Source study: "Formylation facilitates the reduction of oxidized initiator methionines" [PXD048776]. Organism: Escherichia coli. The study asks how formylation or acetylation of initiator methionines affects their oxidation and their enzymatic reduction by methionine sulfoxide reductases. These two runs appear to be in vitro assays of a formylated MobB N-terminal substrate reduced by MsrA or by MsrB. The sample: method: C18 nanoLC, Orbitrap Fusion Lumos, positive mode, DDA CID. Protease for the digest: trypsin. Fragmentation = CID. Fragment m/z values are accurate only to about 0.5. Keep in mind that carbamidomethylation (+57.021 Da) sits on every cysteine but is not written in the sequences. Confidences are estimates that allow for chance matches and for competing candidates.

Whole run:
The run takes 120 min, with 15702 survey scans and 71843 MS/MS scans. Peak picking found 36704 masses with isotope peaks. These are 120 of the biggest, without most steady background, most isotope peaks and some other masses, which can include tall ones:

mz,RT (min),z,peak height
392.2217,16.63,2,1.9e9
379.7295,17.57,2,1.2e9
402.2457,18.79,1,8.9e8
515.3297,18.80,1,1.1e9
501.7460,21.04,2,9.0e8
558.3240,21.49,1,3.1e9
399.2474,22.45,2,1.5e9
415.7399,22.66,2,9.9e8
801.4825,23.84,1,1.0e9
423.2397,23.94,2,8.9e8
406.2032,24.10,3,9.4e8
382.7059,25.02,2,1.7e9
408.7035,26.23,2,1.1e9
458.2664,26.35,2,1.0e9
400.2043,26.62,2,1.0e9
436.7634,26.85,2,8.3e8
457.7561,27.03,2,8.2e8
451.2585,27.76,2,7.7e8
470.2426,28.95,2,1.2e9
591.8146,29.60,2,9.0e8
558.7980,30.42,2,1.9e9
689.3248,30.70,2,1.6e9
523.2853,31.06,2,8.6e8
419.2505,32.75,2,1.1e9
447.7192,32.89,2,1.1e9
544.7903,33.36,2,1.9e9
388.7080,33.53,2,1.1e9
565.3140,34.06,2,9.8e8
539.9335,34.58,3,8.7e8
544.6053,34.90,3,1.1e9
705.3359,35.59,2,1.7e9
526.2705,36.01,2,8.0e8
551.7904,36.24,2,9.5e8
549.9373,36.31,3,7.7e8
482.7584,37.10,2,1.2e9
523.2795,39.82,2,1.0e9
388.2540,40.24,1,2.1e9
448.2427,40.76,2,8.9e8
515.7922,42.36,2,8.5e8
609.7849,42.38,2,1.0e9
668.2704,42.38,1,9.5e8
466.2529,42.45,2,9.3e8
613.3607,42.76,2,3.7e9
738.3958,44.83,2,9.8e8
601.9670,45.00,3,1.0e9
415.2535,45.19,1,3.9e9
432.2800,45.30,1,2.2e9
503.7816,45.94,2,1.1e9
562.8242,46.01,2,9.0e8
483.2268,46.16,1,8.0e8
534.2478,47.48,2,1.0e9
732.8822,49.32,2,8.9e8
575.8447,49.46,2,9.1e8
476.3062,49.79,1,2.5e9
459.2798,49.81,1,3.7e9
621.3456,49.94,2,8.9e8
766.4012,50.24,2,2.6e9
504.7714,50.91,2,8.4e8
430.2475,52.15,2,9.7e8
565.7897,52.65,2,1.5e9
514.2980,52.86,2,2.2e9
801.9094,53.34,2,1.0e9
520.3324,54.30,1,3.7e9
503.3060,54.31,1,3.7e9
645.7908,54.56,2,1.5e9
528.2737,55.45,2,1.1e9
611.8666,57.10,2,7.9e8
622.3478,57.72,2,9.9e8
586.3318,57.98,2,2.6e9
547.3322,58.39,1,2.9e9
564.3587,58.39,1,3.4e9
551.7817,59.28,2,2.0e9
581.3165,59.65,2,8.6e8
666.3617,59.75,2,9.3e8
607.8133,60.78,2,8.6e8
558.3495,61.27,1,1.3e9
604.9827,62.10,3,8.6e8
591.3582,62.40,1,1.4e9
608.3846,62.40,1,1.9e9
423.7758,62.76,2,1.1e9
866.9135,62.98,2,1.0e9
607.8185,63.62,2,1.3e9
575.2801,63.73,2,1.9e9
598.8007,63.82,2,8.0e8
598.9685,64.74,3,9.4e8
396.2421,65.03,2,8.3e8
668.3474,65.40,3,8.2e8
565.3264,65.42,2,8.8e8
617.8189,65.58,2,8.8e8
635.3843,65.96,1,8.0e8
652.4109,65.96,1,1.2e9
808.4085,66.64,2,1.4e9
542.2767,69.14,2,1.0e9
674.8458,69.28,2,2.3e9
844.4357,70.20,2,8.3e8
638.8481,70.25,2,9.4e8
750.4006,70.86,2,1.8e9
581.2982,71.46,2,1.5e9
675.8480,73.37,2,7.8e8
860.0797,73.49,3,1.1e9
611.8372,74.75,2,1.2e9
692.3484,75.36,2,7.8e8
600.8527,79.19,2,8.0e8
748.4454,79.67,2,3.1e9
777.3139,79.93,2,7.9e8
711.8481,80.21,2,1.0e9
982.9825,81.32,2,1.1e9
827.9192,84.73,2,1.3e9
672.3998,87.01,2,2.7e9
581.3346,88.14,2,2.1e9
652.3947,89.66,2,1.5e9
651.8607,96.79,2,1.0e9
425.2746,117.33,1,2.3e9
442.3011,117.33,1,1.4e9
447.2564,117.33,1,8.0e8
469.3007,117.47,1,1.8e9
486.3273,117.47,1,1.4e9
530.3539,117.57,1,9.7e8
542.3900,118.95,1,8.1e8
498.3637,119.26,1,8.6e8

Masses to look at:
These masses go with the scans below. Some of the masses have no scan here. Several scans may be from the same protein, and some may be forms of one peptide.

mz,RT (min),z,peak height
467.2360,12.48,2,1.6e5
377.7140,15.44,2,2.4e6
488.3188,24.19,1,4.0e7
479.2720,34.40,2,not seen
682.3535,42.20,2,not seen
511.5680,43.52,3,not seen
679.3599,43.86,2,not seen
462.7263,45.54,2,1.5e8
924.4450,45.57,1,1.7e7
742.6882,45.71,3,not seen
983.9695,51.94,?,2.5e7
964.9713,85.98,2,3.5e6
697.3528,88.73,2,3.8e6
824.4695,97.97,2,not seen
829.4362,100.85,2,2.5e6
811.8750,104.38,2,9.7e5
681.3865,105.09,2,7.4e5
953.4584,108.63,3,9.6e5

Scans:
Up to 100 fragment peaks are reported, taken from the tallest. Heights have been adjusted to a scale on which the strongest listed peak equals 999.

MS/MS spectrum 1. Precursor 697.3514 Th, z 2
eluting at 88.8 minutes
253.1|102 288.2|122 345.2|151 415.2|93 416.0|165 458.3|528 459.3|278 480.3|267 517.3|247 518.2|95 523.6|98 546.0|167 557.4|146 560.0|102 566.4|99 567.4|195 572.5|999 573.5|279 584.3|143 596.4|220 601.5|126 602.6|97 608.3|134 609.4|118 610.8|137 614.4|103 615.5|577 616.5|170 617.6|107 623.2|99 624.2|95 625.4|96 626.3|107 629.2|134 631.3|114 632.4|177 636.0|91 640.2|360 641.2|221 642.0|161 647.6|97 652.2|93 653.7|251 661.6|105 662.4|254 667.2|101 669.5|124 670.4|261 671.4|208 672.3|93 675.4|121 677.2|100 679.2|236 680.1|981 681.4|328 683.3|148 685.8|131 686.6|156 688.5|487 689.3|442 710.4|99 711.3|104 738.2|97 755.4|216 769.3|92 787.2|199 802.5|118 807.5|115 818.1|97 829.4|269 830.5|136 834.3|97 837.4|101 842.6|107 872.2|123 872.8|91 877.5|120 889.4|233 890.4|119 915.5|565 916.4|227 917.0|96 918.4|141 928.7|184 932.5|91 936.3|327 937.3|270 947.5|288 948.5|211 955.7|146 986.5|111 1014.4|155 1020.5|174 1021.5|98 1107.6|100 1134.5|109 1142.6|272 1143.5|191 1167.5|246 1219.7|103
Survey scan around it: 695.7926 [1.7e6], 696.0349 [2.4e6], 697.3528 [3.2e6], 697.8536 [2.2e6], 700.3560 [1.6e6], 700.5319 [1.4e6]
Call: DSGSDM[+31.9898]VLVGLLR
Probability: 90%
Assigned peaks: 288.2 y(2)+, 458.3 y(4)+, 557.4 y(5)+, 670.4 y(6)+, 769.3 y(7)+, 932.5 y(8)+, 1134.5 y(10)+, 640.2 y(12)++, 837.4 b(8)+, 936.3 b(9)+, 1219.7 b(12)+, 915.5 y(8)-NH3+, 918.4 b(9)-H2O+, 688.5 p-H2O++, 916.4 y(8)-NH3+ M+1

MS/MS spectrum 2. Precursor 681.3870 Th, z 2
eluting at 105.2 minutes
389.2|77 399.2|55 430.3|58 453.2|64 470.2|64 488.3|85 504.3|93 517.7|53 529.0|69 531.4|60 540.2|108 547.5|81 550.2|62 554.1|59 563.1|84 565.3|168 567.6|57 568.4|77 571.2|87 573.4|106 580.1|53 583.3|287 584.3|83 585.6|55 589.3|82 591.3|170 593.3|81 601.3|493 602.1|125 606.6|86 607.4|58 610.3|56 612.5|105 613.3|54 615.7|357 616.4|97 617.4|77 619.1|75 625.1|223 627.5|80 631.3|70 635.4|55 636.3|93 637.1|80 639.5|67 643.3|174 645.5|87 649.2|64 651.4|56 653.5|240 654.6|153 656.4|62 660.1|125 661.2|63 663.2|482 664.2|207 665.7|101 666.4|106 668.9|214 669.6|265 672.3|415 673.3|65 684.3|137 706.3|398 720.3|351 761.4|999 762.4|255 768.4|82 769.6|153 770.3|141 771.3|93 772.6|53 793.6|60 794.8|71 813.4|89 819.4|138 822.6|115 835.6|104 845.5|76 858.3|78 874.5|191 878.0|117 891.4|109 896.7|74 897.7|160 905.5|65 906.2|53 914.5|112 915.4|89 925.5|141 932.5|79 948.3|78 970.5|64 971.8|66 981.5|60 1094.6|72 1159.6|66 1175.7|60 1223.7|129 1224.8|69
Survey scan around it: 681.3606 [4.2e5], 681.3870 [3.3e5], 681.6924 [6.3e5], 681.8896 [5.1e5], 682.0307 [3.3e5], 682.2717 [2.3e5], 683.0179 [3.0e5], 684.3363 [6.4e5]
Call: TLTATLPAYLNAL
Probability: 99%
Assigned peaks: 430.3 y(4)+, 593.3 y(5)+, 761.4 y(7)+, 874.5 y(8)+, 488.3 b(5)+, 601.3 b(6)+, 769.6 b(8)+, 932.5 b(9)+, 1159.6 b(11)+, 470.2 b(5)-H2O+, 583.3 b(6)-H2O+, 914.5 b(9)-H2O+, 672.3 p-H2O++, 584.3 b(6)-H2O+ M+1, 602.1 b(6)+ M+1, 762.4 y(7)+ M+1

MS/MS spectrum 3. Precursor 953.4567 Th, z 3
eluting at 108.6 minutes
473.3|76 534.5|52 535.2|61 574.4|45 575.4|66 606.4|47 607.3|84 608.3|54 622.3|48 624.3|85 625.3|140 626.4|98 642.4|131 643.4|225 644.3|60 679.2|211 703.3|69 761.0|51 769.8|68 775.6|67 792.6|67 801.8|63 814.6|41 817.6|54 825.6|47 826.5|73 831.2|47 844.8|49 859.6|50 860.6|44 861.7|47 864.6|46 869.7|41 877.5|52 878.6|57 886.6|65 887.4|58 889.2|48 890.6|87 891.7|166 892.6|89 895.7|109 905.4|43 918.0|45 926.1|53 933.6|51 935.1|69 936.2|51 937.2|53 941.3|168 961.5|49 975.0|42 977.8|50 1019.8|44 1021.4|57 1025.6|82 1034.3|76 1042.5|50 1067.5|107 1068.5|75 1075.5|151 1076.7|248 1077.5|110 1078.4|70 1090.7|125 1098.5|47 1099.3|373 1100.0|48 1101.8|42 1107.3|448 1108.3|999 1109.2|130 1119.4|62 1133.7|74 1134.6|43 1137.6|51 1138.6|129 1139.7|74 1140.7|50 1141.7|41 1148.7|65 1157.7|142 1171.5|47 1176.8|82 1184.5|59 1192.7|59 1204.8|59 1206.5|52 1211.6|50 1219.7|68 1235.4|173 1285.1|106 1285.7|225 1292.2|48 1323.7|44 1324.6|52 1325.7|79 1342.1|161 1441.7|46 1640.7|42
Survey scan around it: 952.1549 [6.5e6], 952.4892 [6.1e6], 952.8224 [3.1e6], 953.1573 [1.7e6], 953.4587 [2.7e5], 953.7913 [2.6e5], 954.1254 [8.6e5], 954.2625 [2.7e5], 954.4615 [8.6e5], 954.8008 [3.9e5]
Call: YILPDYVEILDGGTAGM[+15.9949]ELLGDM[+15.9949]ANR
Probability: 90%
Assigned peaks: 622.3 y(5)+, 679.2 y(6)+, 905.4 y(8)+, 933.6 y(18)++, 1235.4 y(23)++, 1219.7 b(10)+, 1090.7 b(20)++, 1176.8 b(22)++, 1285.7 b(24)++

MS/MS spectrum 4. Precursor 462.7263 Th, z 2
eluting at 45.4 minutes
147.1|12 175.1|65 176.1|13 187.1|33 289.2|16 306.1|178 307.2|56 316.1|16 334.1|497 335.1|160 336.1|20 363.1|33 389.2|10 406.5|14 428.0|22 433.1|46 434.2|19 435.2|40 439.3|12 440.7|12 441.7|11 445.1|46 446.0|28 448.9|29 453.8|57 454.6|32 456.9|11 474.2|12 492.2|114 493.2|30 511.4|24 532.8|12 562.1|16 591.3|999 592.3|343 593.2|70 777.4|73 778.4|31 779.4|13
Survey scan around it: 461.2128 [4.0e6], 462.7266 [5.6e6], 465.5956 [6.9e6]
Call: FWVESEK
Probability: 99%
Assigned peaks: 147.1 y(1)+, 363.1 y(3)+, 492.2 y(4)+, 591.3 y(5)+, 777.4 y(6)+, 334.1 b(2)+, 433.1 b(3)+, 306.1 a(2)+, 453.8 p-H2O++, 493.2 y(4)+ M+1, 592.3 y(5)+ M+1

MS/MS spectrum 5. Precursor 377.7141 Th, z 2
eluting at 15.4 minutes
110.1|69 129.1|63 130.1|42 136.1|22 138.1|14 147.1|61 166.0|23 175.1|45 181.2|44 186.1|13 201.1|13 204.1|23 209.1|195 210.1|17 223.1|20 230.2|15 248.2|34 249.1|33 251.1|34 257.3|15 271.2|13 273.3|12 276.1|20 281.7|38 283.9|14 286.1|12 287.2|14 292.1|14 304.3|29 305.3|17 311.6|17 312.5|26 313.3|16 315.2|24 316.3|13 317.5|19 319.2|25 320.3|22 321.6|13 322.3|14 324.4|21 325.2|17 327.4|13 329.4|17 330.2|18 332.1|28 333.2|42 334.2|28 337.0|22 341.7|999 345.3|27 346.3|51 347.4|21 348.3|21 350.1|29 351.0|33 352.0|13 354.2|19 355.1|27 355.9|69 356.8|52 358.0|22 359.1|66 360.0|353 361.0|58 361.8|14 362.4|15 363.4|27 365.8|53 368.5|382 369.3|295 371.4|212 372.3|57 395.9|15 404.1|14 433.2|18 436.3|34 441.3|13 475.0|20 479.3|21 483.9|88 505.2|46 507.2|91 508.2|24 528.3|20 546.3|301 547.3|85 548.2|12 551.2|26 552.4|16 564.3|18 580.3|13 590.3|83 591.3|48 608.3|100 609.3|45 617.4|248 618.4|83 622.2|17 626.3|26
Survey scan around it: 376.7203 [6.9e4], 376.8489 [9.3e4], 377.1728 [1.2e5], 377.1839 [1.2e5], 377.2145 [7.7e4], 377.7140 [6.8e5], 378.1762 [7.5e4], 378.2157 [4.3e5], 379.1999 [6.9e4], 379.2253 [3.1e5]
Call: HALNATK
Probability: 99%
Assigned peaks: 147.1 y(1)+, 248.2 y(2)+, 319.2 y(3)+, 546.3 y(5)+, 617.4 y(6)+, 209.1 b(2)+, 507.2 b(5)+, 608.3 b(6)+, 129.1 y(1)-H2O+, 590.3 b(6)-H2O+, 181.2 a(2)+, 368.5 p-H2O++, 508.2 b(5)+ M+1, 547.3 y(5)+ M+1, 609.3 b(6)+ M+1, 618.4 y(6)+ M+1

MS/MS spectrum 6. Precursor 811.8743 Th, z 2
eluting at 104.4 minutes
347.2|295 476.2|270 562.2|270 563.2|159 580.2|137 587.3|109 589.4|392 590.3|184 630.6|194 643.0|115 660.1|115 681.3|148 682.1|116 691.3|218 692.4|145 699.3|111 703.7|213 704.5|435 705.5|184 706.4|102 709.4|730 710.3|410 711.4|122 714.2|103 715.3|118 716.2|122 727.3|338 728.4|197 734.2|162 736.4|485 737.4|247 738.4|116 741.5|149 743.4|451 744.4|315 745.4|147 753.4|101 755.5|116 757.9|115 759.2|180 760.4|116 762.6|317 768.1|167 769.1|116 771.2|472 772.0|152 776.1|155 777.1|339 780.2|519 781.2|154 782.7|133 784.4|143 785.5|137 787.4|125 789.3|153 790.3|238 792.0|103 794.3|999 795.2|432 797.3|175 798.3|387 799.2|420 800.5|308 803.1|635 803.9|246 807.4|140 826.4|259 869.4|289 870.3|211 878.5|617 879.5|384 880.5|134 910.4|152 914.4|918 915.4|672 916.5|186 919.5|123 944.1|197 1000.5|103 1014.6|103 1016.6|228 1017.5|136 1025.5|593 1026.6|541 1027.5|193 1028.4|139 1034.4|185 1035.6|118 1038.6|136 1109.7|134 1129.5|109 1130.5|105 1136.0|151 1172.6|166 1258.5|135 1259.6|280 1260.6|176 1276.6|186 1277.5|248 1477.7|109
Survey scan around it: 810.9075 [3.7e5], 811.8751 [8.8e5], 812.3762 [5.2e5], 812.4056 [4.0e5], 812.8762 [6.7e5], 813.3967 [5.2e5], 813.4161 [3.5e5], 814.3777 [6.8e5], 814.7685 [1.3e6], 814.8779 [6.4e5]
Call: ESFSM[+15.9949]FAAM[+15.9949]LESLK
Probability: 99%
Assigned peaks: 347.2 y(3)+, 476.2 y(4)+, 589.4 y(5)+, 736.4 y(6)+, 807.4 y(7)+, 878.5 y(8)+, 1025.5 y(9)+, 1172.6 y(10)+, 1259.6 y(11)+, 1034.4 b(9)+, 1276.6 b(11)+, 580.2 b(5)-H2O+, 727.3 b(6)-H2O+, 869.4 b(8)-H2O+, 1129.5 b(10)-H2O+, 1258.5 b(11)-H2O+, 803.1 p-H2O++, 590.3 y(5)+ M+1, 728.4 b(6)-H2O+ M+1, 737.4 y(6)+ M+1, 879.5 y(8)+ M+1, 1035.6 b(9)+ M+1, 1260.6 y(11)+ M+1

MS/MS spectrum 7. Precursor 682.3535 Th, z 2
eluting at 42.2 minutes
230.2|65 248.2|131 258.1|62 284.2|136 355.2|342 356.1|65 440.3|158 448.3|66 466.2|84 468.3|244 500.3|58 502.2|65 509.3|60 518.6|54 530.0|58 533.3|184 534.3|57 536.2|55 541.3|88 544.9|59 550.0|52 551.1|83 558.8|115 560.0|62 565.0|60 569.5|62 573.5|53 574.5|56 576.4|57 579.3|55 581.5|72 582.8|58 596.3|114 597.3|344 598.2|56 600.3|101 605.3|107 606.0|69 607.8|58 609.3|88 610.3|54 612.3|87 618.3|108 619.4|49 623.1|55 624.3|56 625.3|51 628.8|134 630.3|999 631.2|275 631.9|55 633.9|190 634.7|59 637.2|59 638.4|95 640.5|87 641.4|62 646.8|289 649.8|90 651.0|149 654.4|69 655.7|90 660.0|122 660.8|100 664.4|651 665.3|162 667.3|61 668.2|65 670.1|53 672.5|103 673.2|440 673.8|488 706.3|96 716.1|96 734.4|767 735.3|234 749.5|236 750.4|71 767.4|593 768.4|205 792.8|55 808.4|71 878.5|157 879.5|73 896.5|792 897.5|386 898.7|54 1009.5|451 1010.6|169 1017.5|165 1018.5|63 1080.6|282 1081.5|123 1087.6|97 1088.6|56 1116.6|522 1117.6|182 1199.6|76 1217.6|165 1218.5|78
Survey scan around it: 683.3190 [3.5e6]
Call: PGEAIEHPWVTK
Probability: 99%
Assigned peaks: 248.2 y(2)+, 533.3 y(4)+, 630.3 y(5)+, 767.4 y(6)+, 896.5 y(7)+, 1009.5 y(8)+, 1080.6 y(9)+, 605.3 y(10)++, 633.9 y(11)++, 284.2 b(3)+, 355.2 b(4)+, 468.3 b(5)+, 597.3 b(6)+, 734.4 b(7)+, 1017.5 b(9)+, 1116.6 b(10)+, 558.8 b(10)++, 1217.6 b(11)+, 609.3 b(11)++, 230.2 y(2)-H2O+, 579.3 b(6)-H2O+, 1199.6 b(11)-H2O+, 440.3 a(5)+, 706.3 a(7)+, 673.2 p-H2O++, 356.1 b(4)+ M+1, 534.3 y(4)+ M+1, 598.2 b(6)+ M+1, 631.2 y(5)+ M+1, 735.3 b(7)+ M+1, 768.4 y(6)+ M+1, 897.5 y(7)+ M+1, 1010.6 y(8)+ M+1, 1018.5 b(9)+ M+1, 1081.5 y(9)+ M+1, 1117.6 b(10)+ M+1, 1218.5 b(11)+ M+1

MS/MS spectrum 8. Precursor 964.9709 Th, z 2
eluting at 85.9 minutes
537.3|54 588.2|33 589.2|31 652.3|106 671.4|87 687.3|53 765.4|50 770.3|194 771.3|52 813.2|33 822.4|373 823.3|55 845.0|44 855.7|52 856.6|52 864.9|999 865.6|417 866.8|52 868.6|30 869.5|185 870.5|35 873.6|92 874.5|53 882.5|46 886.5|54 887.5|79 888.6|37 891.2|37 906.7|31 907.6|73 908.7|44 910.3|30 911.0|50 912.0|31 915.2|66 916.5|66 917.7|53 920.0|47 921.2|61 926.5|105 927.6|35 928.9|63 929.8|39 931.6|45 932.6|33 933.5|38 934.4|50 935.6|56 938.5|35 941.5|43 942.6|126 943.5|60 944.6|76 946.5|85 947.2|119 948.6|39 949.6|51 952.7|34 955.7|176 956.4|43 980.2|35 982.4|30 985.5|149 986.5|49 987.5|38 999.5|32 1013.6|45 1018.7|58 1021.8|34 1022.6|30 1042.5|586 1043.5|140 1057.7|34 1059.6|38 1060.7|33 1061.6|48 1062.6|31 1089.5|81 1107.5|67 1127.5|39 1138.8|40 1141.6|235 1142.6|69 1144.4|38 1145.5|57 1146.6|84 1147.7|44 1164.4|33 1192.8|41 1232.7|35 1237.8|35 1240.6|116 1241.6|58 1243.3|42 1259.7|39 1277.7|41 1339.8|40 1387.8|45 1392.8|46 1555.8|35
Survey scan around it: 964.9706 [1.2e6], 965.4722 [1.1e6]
Call: SIPDEFVVGYGIDYAQR
Probability: 99%
Assigned peaks: 537.3 y(4)+, 652.3 y(5)+, 765.4 y(6)+, 822.4 y(7)+, 985.5 y(8)+, 1042.5 y(9)+, 1141.6 y(10)+, 1240.6 y(11)+, 1387.8 y(12)+, 864.9 y(15)++, 887.5 b(8)+, 944.6 b(9)+, 1107.5 b(10)+, 1277.7 b(12)+, 1392.8 b(13)+, 1555.8 b(14)+, 671.4 b(6)-H2O+, 770.3 b(7)-H2O+, 869.5 b(8)-H2O+, 926.5 b(9)-H2O+, 1089.5 b(10)-H2O+, 1146.6 b(11)-H2O+, 1259.7 b(12)-H2O+, 771.3 b(7)-H2O+ M+1, 823.3 y(7)+ M+1, 870.5 b(8)-H2O+ M+1, 888.6 b(8)+ M+1, 927.6 b(9)-H2O+ M+1, 986.5 y(8)+ M+1, 1043.5 y(9)+ M+1, 1142.6 y(10)+ M+1, 1147.7 b(11)-H2O+ M+1, 1241.6 y(11)+ M+1

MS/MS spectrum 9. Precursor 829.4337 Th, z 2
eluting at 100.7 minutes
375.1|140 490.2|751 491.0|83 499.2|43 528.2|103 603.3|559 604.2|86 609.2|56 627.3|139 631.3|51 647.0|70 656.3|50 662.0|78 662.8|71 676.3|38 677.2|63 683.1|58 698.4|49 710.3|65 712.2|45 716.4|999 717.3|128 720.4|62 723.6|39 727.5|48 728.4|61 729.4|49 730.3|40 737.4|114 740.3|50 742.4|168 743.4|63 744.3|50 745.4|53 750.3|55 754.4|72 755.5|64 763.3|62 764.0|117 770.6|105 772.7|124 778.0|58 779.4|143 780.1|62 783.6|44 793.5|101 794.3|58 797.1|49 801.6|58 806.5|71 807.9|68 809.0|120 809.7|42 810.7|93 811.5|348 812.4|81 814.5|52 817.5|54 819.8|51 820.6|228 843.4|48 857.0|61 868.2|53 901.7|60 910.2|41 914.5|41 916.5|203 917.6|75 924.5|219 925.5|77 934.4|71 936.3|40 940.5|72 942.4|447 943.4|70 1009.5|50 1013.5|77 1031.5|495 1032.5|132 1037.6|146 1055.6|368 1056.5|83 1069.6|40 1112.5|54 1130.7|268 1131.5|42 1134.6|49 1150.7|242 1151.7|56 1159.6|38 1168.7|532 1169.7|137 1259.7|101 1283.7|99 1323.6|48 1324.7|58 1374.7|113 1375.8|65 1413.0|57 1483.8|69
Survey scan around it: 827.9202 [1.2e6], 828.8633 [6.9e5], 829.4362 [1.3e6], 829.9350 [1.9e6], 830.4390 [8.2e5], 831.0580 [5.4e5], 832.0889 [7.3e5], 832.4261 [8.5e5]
Call: ALVDEVDSILIDEAR
Probability: 99%
Assigned peaks: 375.1 y(3)+, 490.2 y(4)+, 603.3 y(5)+, 716.4 y(6)+, 916.5 y(8)+, 1031.5 y(9)+, 1130.7 y(10)+, 1259.7 y(11)+, 1374.7 y(12)+, 737.4 y(13)++, 528.2 b(5)+, 627.3 b(6)+, 742.4 b(7)+, 942.4 b(9)+, 1055.6 b(10)+, 1168.7 b(11)+, 1283.7 b(12)+, 1483.8 b(14)+, 698.4 y(6)-H2O+, 1013.5 y(9)-H2O+, 1112.5 y(10)-H2O+, 924.5 b(9)-H2O+, 1037.6 b(10)-H2O+, 1150.7 b(11)-H2O+, 914.5 a(9)+, 811.5 b(8)-H2O+ or y(7)-H2O+, 820.6 p-H2O++, 491.0 y(4)+ M+1, 604.2 y(5)+ M+1, 717.3 y(6)+ M+1, 743.4 b(7)+ M+1, 917.6 y(8)+ M+1, 925.5 b(9)-H2O+ M+1, 943.4 b(9)+ M+1, 1032.5 y(9)+ M+1, 1056.5 b(10)+ M+1, 1131.5 y(10)+ M+1, 1151.7 b(11)-H2O+ M+1, 1169.7 b(11)+ M+1, 1375.8 y(12)+ M+1

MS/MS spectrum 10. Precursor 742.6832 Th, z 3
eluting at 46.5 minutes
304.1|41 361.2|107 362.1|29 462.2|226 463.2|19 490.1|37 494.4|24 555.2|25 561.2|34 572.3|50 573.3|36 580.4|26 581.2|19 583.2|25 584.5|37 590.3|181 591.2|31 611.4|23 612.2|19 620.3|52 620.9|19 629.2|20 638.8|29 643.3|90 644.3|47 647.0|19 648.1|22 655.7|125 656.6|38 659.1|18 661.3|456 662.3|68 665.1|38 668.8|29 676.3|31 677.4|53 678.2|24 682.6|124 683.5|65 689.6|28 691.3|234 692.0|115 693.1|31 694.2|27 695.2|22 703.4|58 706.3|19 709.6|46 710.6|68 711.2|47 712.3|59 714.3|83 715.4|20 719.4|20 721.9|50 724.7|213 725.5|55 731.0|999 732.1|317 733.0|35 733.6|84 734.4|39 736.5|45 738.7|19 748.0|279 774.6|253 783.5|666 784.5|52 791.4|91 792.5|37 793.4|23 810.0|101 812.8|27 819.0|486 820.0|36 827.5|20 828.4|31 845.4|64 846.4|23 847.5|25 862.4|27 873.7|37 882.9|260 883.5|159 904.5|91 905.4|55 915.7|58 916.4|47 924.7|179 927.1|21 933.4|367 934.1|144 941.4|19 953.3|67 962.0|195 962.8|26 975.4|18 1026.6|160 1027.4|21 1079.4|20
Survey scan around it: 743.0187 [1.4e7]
Call: QLSHQDDDSAAAAALAAQTGER
Probability: 99%
Assigned peaks: 304.1 y(2)+, 361.2 y(3)+, 462.2 y(4)+, 590.3 y(5)+, 661.3 y(6)+, 845.4 y(8)+, 916.4 y(9)+, 655.7 b(13)++, 748.0 b(15)++, 783.5 b(16)++, 819.0 b(17)++, 882.9 b(18)++, 933.4 b(19)++, 962.0 b(20)++, 643.3 y(6)-H2O+, 714.3 y(7)-H2O+, 682.6 b(14)-H2O++, 774.6 b(16)-H2O++, 810.0 b(17)-H2O++, 924.7 b(19)-H2O++, 691.3 b(14)++ or b(6)-H2O+, 1026.6 b(21)++ or b(9)+, 362.1 y(3)+ M+1, 463.2 y(4)+ M+1, 591.2 y(5)+ M+1, 662.3 y(6)+ M+1, 846.4 y(8)+ M+1

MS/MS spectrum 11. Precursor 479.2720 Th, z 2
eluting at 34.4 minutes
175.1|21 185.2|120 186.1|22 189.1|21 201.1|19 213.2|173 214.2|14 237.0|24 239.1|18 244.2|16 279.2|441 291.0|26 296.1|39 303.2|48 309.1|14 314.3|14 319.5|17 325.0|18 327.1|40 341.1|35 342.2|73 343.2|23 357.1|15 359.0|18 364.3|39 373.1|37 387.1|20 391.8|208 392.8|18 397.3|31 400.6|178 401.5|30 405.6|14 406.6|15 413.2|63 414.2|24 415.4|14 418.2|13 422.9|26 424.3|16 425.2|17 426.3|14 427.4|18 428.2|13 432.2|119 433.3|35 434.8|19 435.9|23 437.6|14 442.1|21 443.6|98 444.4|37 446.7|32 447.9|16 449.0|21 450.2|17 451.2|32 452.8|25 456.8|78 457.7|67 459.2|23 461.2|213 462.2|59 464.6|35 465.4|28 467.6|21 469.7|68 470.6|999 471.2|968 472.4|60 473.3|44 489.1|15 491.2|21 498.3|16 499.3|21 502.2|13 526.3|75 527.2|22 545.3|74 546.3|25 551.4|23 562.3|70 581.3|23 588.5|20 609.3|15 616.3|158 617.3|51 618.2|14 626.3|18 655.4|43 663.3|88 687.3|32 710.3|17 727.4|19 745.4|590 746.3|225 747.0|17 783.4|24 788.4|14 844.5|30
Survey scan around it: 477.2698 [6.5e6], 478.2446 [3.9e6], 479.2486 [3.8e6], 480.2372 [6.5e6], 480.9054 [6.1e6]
Call: IVEALEQR
Probability: 99%
Assigned peaks: 175.1 y(1)+, 303.2 y(2)+, 432.2 y(3)+, 545.3 y(4)+, 616.3 y(5)+, 745.4 y(6)+, 844.5 y(7)+, 213.2 b(2)+, 342.2 b(3)+, 413.2 b(4)+, 526.3 b(5)+, 655.4 b(6)+, 783.4 b(7)+, 185.2 a(2)+, 470.6 p-H2O++, 471.2 p-NH3++, 433.3 y(3)+ M+1, 546.3 y(4)+ M+1, 617.3 y(5)+ M+1, 746.3 y(6)+ M+1

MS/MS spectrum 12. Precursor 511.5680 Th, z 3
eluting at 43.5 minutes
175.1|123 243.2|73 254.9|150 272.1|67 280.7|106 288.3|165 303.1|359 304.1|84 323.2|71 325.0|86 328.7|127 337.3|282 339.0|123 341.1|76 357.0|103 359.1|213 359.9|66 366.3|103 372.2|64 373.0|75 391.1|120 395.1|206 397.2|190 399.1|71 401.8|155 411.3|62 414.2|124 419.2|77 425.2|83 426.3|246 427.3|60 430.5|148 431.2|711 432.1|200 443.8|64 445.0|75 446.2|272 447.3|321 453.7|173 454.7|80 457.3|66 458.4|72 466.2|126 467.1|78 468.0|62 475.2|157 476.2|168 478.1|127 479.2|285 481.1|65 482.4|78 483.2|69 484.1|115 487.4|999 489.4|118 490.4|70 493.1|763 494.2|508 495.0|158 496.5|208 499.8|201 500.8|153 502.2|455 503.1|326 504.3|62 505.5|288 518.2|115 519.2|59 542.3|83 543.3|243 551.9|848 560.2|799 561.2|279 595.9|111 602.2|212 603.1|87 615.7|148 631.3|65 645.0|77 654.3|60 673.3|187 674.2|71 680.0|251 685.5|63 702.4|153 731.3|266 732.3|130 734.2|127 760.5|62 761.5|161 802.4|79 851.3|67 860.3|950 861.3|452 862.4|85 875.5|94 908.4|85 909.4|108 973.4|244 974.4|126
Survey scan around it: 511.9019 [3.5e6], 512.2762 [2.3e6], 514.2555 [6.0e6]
Call: M[+15.9949]PEEVEELEQQR
Probability: 99%
Assigned peaks: 175.1 y(1)+, 303.1 y(2)+, 431.2 y(3)+, 560.2 y(4)+, 673.3 y(5)+, 337.3 y(5)++, 802.4 y(6)+, 401.8 y(6)++, 466.2 y(7)++, 645.0 y(10)++, 602.2 b(5)+, 731.3 b(6)+, 366.3 b(6)++, 860.3 b(7)+, 973.4 b(8)+, 487.4 b(8)++, 551.9 b(9)++, 615.7 b(10)++, 680.0 b(11)++, 414.2 y(3)-NH3+, 542.3 y(4)-H2O+, 432.1 y(3)+ M+1, 561.2 y(4)+ M+1, 603.1 b(5)+ M+1, 674.2 y(5)+ M+1, 732.3 b(6)+ M+1, 861.3 b(7)+ M+1, 974.4 b(8)+ M+1

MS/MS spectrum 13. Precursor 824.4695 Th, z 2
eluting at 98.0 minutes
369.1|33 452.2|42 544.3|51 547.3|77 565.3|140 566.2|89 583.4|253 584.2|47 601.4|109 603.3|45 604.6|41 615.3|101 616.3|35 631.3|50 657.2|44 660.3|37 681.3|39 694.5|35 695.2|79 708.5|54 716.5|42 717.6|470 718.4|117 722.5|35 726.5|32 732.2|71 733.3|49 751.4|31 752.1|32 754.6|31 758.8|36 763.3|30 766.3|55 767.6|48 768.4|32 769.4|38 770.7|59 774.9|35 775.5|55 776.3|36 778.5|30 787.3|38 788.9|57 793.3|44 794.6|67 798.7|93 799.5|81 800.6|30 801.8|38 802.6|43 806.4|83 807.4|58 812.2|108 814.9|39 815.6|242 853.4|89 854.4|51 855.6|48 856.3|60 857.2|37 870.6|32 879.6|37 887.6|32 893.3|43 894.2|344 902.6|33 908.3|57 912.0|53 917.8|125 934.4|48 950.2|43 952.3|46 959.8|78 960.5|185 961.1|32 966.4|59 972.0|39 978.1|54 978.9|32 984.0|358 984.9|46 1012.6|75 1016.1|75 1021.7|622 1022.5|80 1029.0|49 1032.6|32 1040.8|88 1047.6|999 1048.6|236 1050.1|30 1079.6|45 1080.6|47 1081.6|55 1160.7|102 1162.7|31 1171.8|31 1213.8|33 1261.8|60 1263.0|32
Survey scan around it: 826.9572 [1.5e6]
Compared with scan 2, the neutral mass is about 286.17 Da heavier. The peaks in common include that scan's b(6)+ and b(8)+. Shifted by that mass: scan 2's y(4)+ to 716.5 (y(7)+ here), y(5)+ to 879.6 (y(8)+ here), y(7)+ to 1047.6 (y(10)+ here), y(8)+ to 1160.7 (y(11)+ here).
Call: TLTATLPAYLNALTGK
Probability: 99%
Assigned peaks: 603.3 y(6)+, 716.5 y(7)+, 879.6 y(8)+, 1047.6 y(10)+, 1160.7 y(11)+, 1261.8 y(12)+, 717.6 y(14)++, 601.4 b(6)+, 769.4 b(8)+, 369.1 b(4)-H2O+, 583.4 b(6)-H2O+, 1213.8 b(12)-NH3+, 815.6 p-H2O++, 584.2 b(6)-H2O+ M+1, 1048.6 y(10)+ M+1

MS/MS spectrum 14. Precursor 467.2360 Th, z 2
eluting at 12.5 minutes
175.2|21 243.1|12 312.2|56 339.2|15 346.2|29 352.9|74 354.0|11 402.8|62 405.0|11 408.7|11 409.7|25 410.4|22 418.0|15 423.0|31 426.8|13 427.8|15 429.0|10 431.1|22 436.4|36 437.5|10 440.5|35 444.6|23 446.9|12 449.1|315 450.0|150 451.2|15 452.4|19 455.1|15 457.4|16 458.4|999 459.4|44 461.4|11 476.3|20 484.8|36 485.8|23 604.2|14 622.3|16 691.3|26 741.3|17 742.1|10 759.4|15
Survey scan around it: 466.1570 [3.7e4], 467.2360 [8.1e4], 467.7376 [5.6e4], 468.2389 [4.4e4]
Call: EINQHHR
Probability: 99%
Assigned peaks: 175.2 y(1)+, 312.2 y(2)+, 449.1 y(3)+, 691.3 y(5)+, 346.2 y(5)++, 402.8 y(6)++, 458.4 p-H2O++

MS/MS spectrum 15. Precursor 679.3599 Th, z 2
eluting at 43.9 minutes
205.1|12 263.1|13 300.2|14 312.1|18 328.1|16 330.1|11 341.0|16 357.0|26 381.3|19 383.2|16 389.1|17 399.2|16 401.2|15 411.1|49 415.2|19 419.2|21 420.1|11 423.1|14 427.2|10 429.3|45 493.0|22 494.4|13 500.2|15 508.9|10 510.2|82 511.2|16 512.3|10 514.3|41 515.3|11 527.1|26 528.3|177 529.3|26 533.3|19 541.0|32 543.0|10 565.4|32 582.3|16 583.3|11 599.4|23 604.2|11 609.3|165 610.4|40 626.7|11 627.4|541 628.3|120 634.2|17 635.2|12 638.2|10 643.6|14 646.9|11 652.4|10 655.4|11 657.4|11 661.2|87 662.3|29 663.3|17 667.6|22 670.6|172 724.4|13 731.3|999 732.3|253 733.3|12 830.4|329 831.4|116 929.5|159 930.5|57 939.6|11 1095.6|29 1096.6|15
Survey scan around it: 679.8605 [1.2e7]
Call: LDTVVVPTNRPM[+15.9949]
Probability: 99%
Assigned peaks: 419.2 y(3)+, 731.3 y(6)+, 830.4 y(7)+, 929.5 y(8)+, 565.4 y(10)++, 429.3 b(4)+, 528.3 b(5)+, 627.4 b(6)+, 1095.6 b(10)+, 411.1 b(4)-H2O+, 510.2 b(5)-H2O+, 609.3 b(6)-H2O+, 599.4 a(6)+, 670.6 p-H2O++, 511.2 b(5)-H2O+ M+1, 529.3 b(5)+ M+1, 628.3 b(6)+ M+1, 732.3 y(6)+ M+1, 831.4 y(7)+ M+1, 930.5 y(8)+ M+1, 1096.6 b(10)+ M+1

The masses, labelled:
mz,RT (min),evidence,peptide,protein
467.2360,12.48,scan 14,EINQHHR,malT
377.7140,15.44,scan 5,HALNATK,rpmB
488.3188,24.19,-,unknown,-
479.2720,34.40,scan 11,IVEALEQR,hybD
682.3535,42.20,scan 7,PGEAIEHPWVTK,secA
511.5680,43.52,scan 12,M[+15.9949]PEEVEELEQQR,secA
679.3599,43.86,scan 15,LDTVVVPTNRPM[+15.9949],secA
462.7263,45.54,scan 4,FWVESEK,rpmB
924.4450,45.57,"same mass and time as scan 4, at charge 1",FWVESEK,rpmB
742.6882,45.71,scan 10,QLSHQDDDSAAAAALAAQTGER,secA
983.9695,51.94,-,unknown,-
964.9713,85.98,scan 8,SIPDEFVVGYGIDYAQR,hpt
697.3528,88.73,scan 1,DSGSDM[+31.9898]VLVGLLR,hpt
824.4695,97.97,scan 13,TLTATLPAYLNALTGK,secA
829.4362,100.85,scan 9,ALVDEVDSILIDEAR,secA
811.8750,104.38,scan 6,ESFSM[+15.9949]FAAM[+15.9949]LESLK,secA
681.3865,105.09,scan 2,TLTATLPAYLNAL,secA
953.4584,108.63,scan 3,YILPDYVEILDGGTAGM[+15.9949]ELLGDM[+15.9949]ANR,hybD

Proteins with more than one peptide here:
- Scans 1 and 8: 2 peptides of Hypoxanthine phosphoribosyltransferase (hpt, P0A9M2). These scans cover residues 31-43 and 147-163 of its 178 residues.
- Scans 2, 6, 7, 9, 10, 12, 13 and 15: 8 peptides of Protein translocase subunit SecA (secA, P10408). These scans cover residues 109-124, 206-220, 407-418, 614-625, 806-819, 833-844 and 856-877 of its 901 residues.
- Scans 3 and 11: 2 peptides of Hydrogenase 2 maturation protease (hybD, P37182). These scans cover residues 22-55 of its 164 residues.
- Scans 4 and 5: 2 peptides of Large ribosomal subunit protein bL28 (rpmB, P0A7M4). These scans cover residues 20-26 and 38-44 of its 78 residues.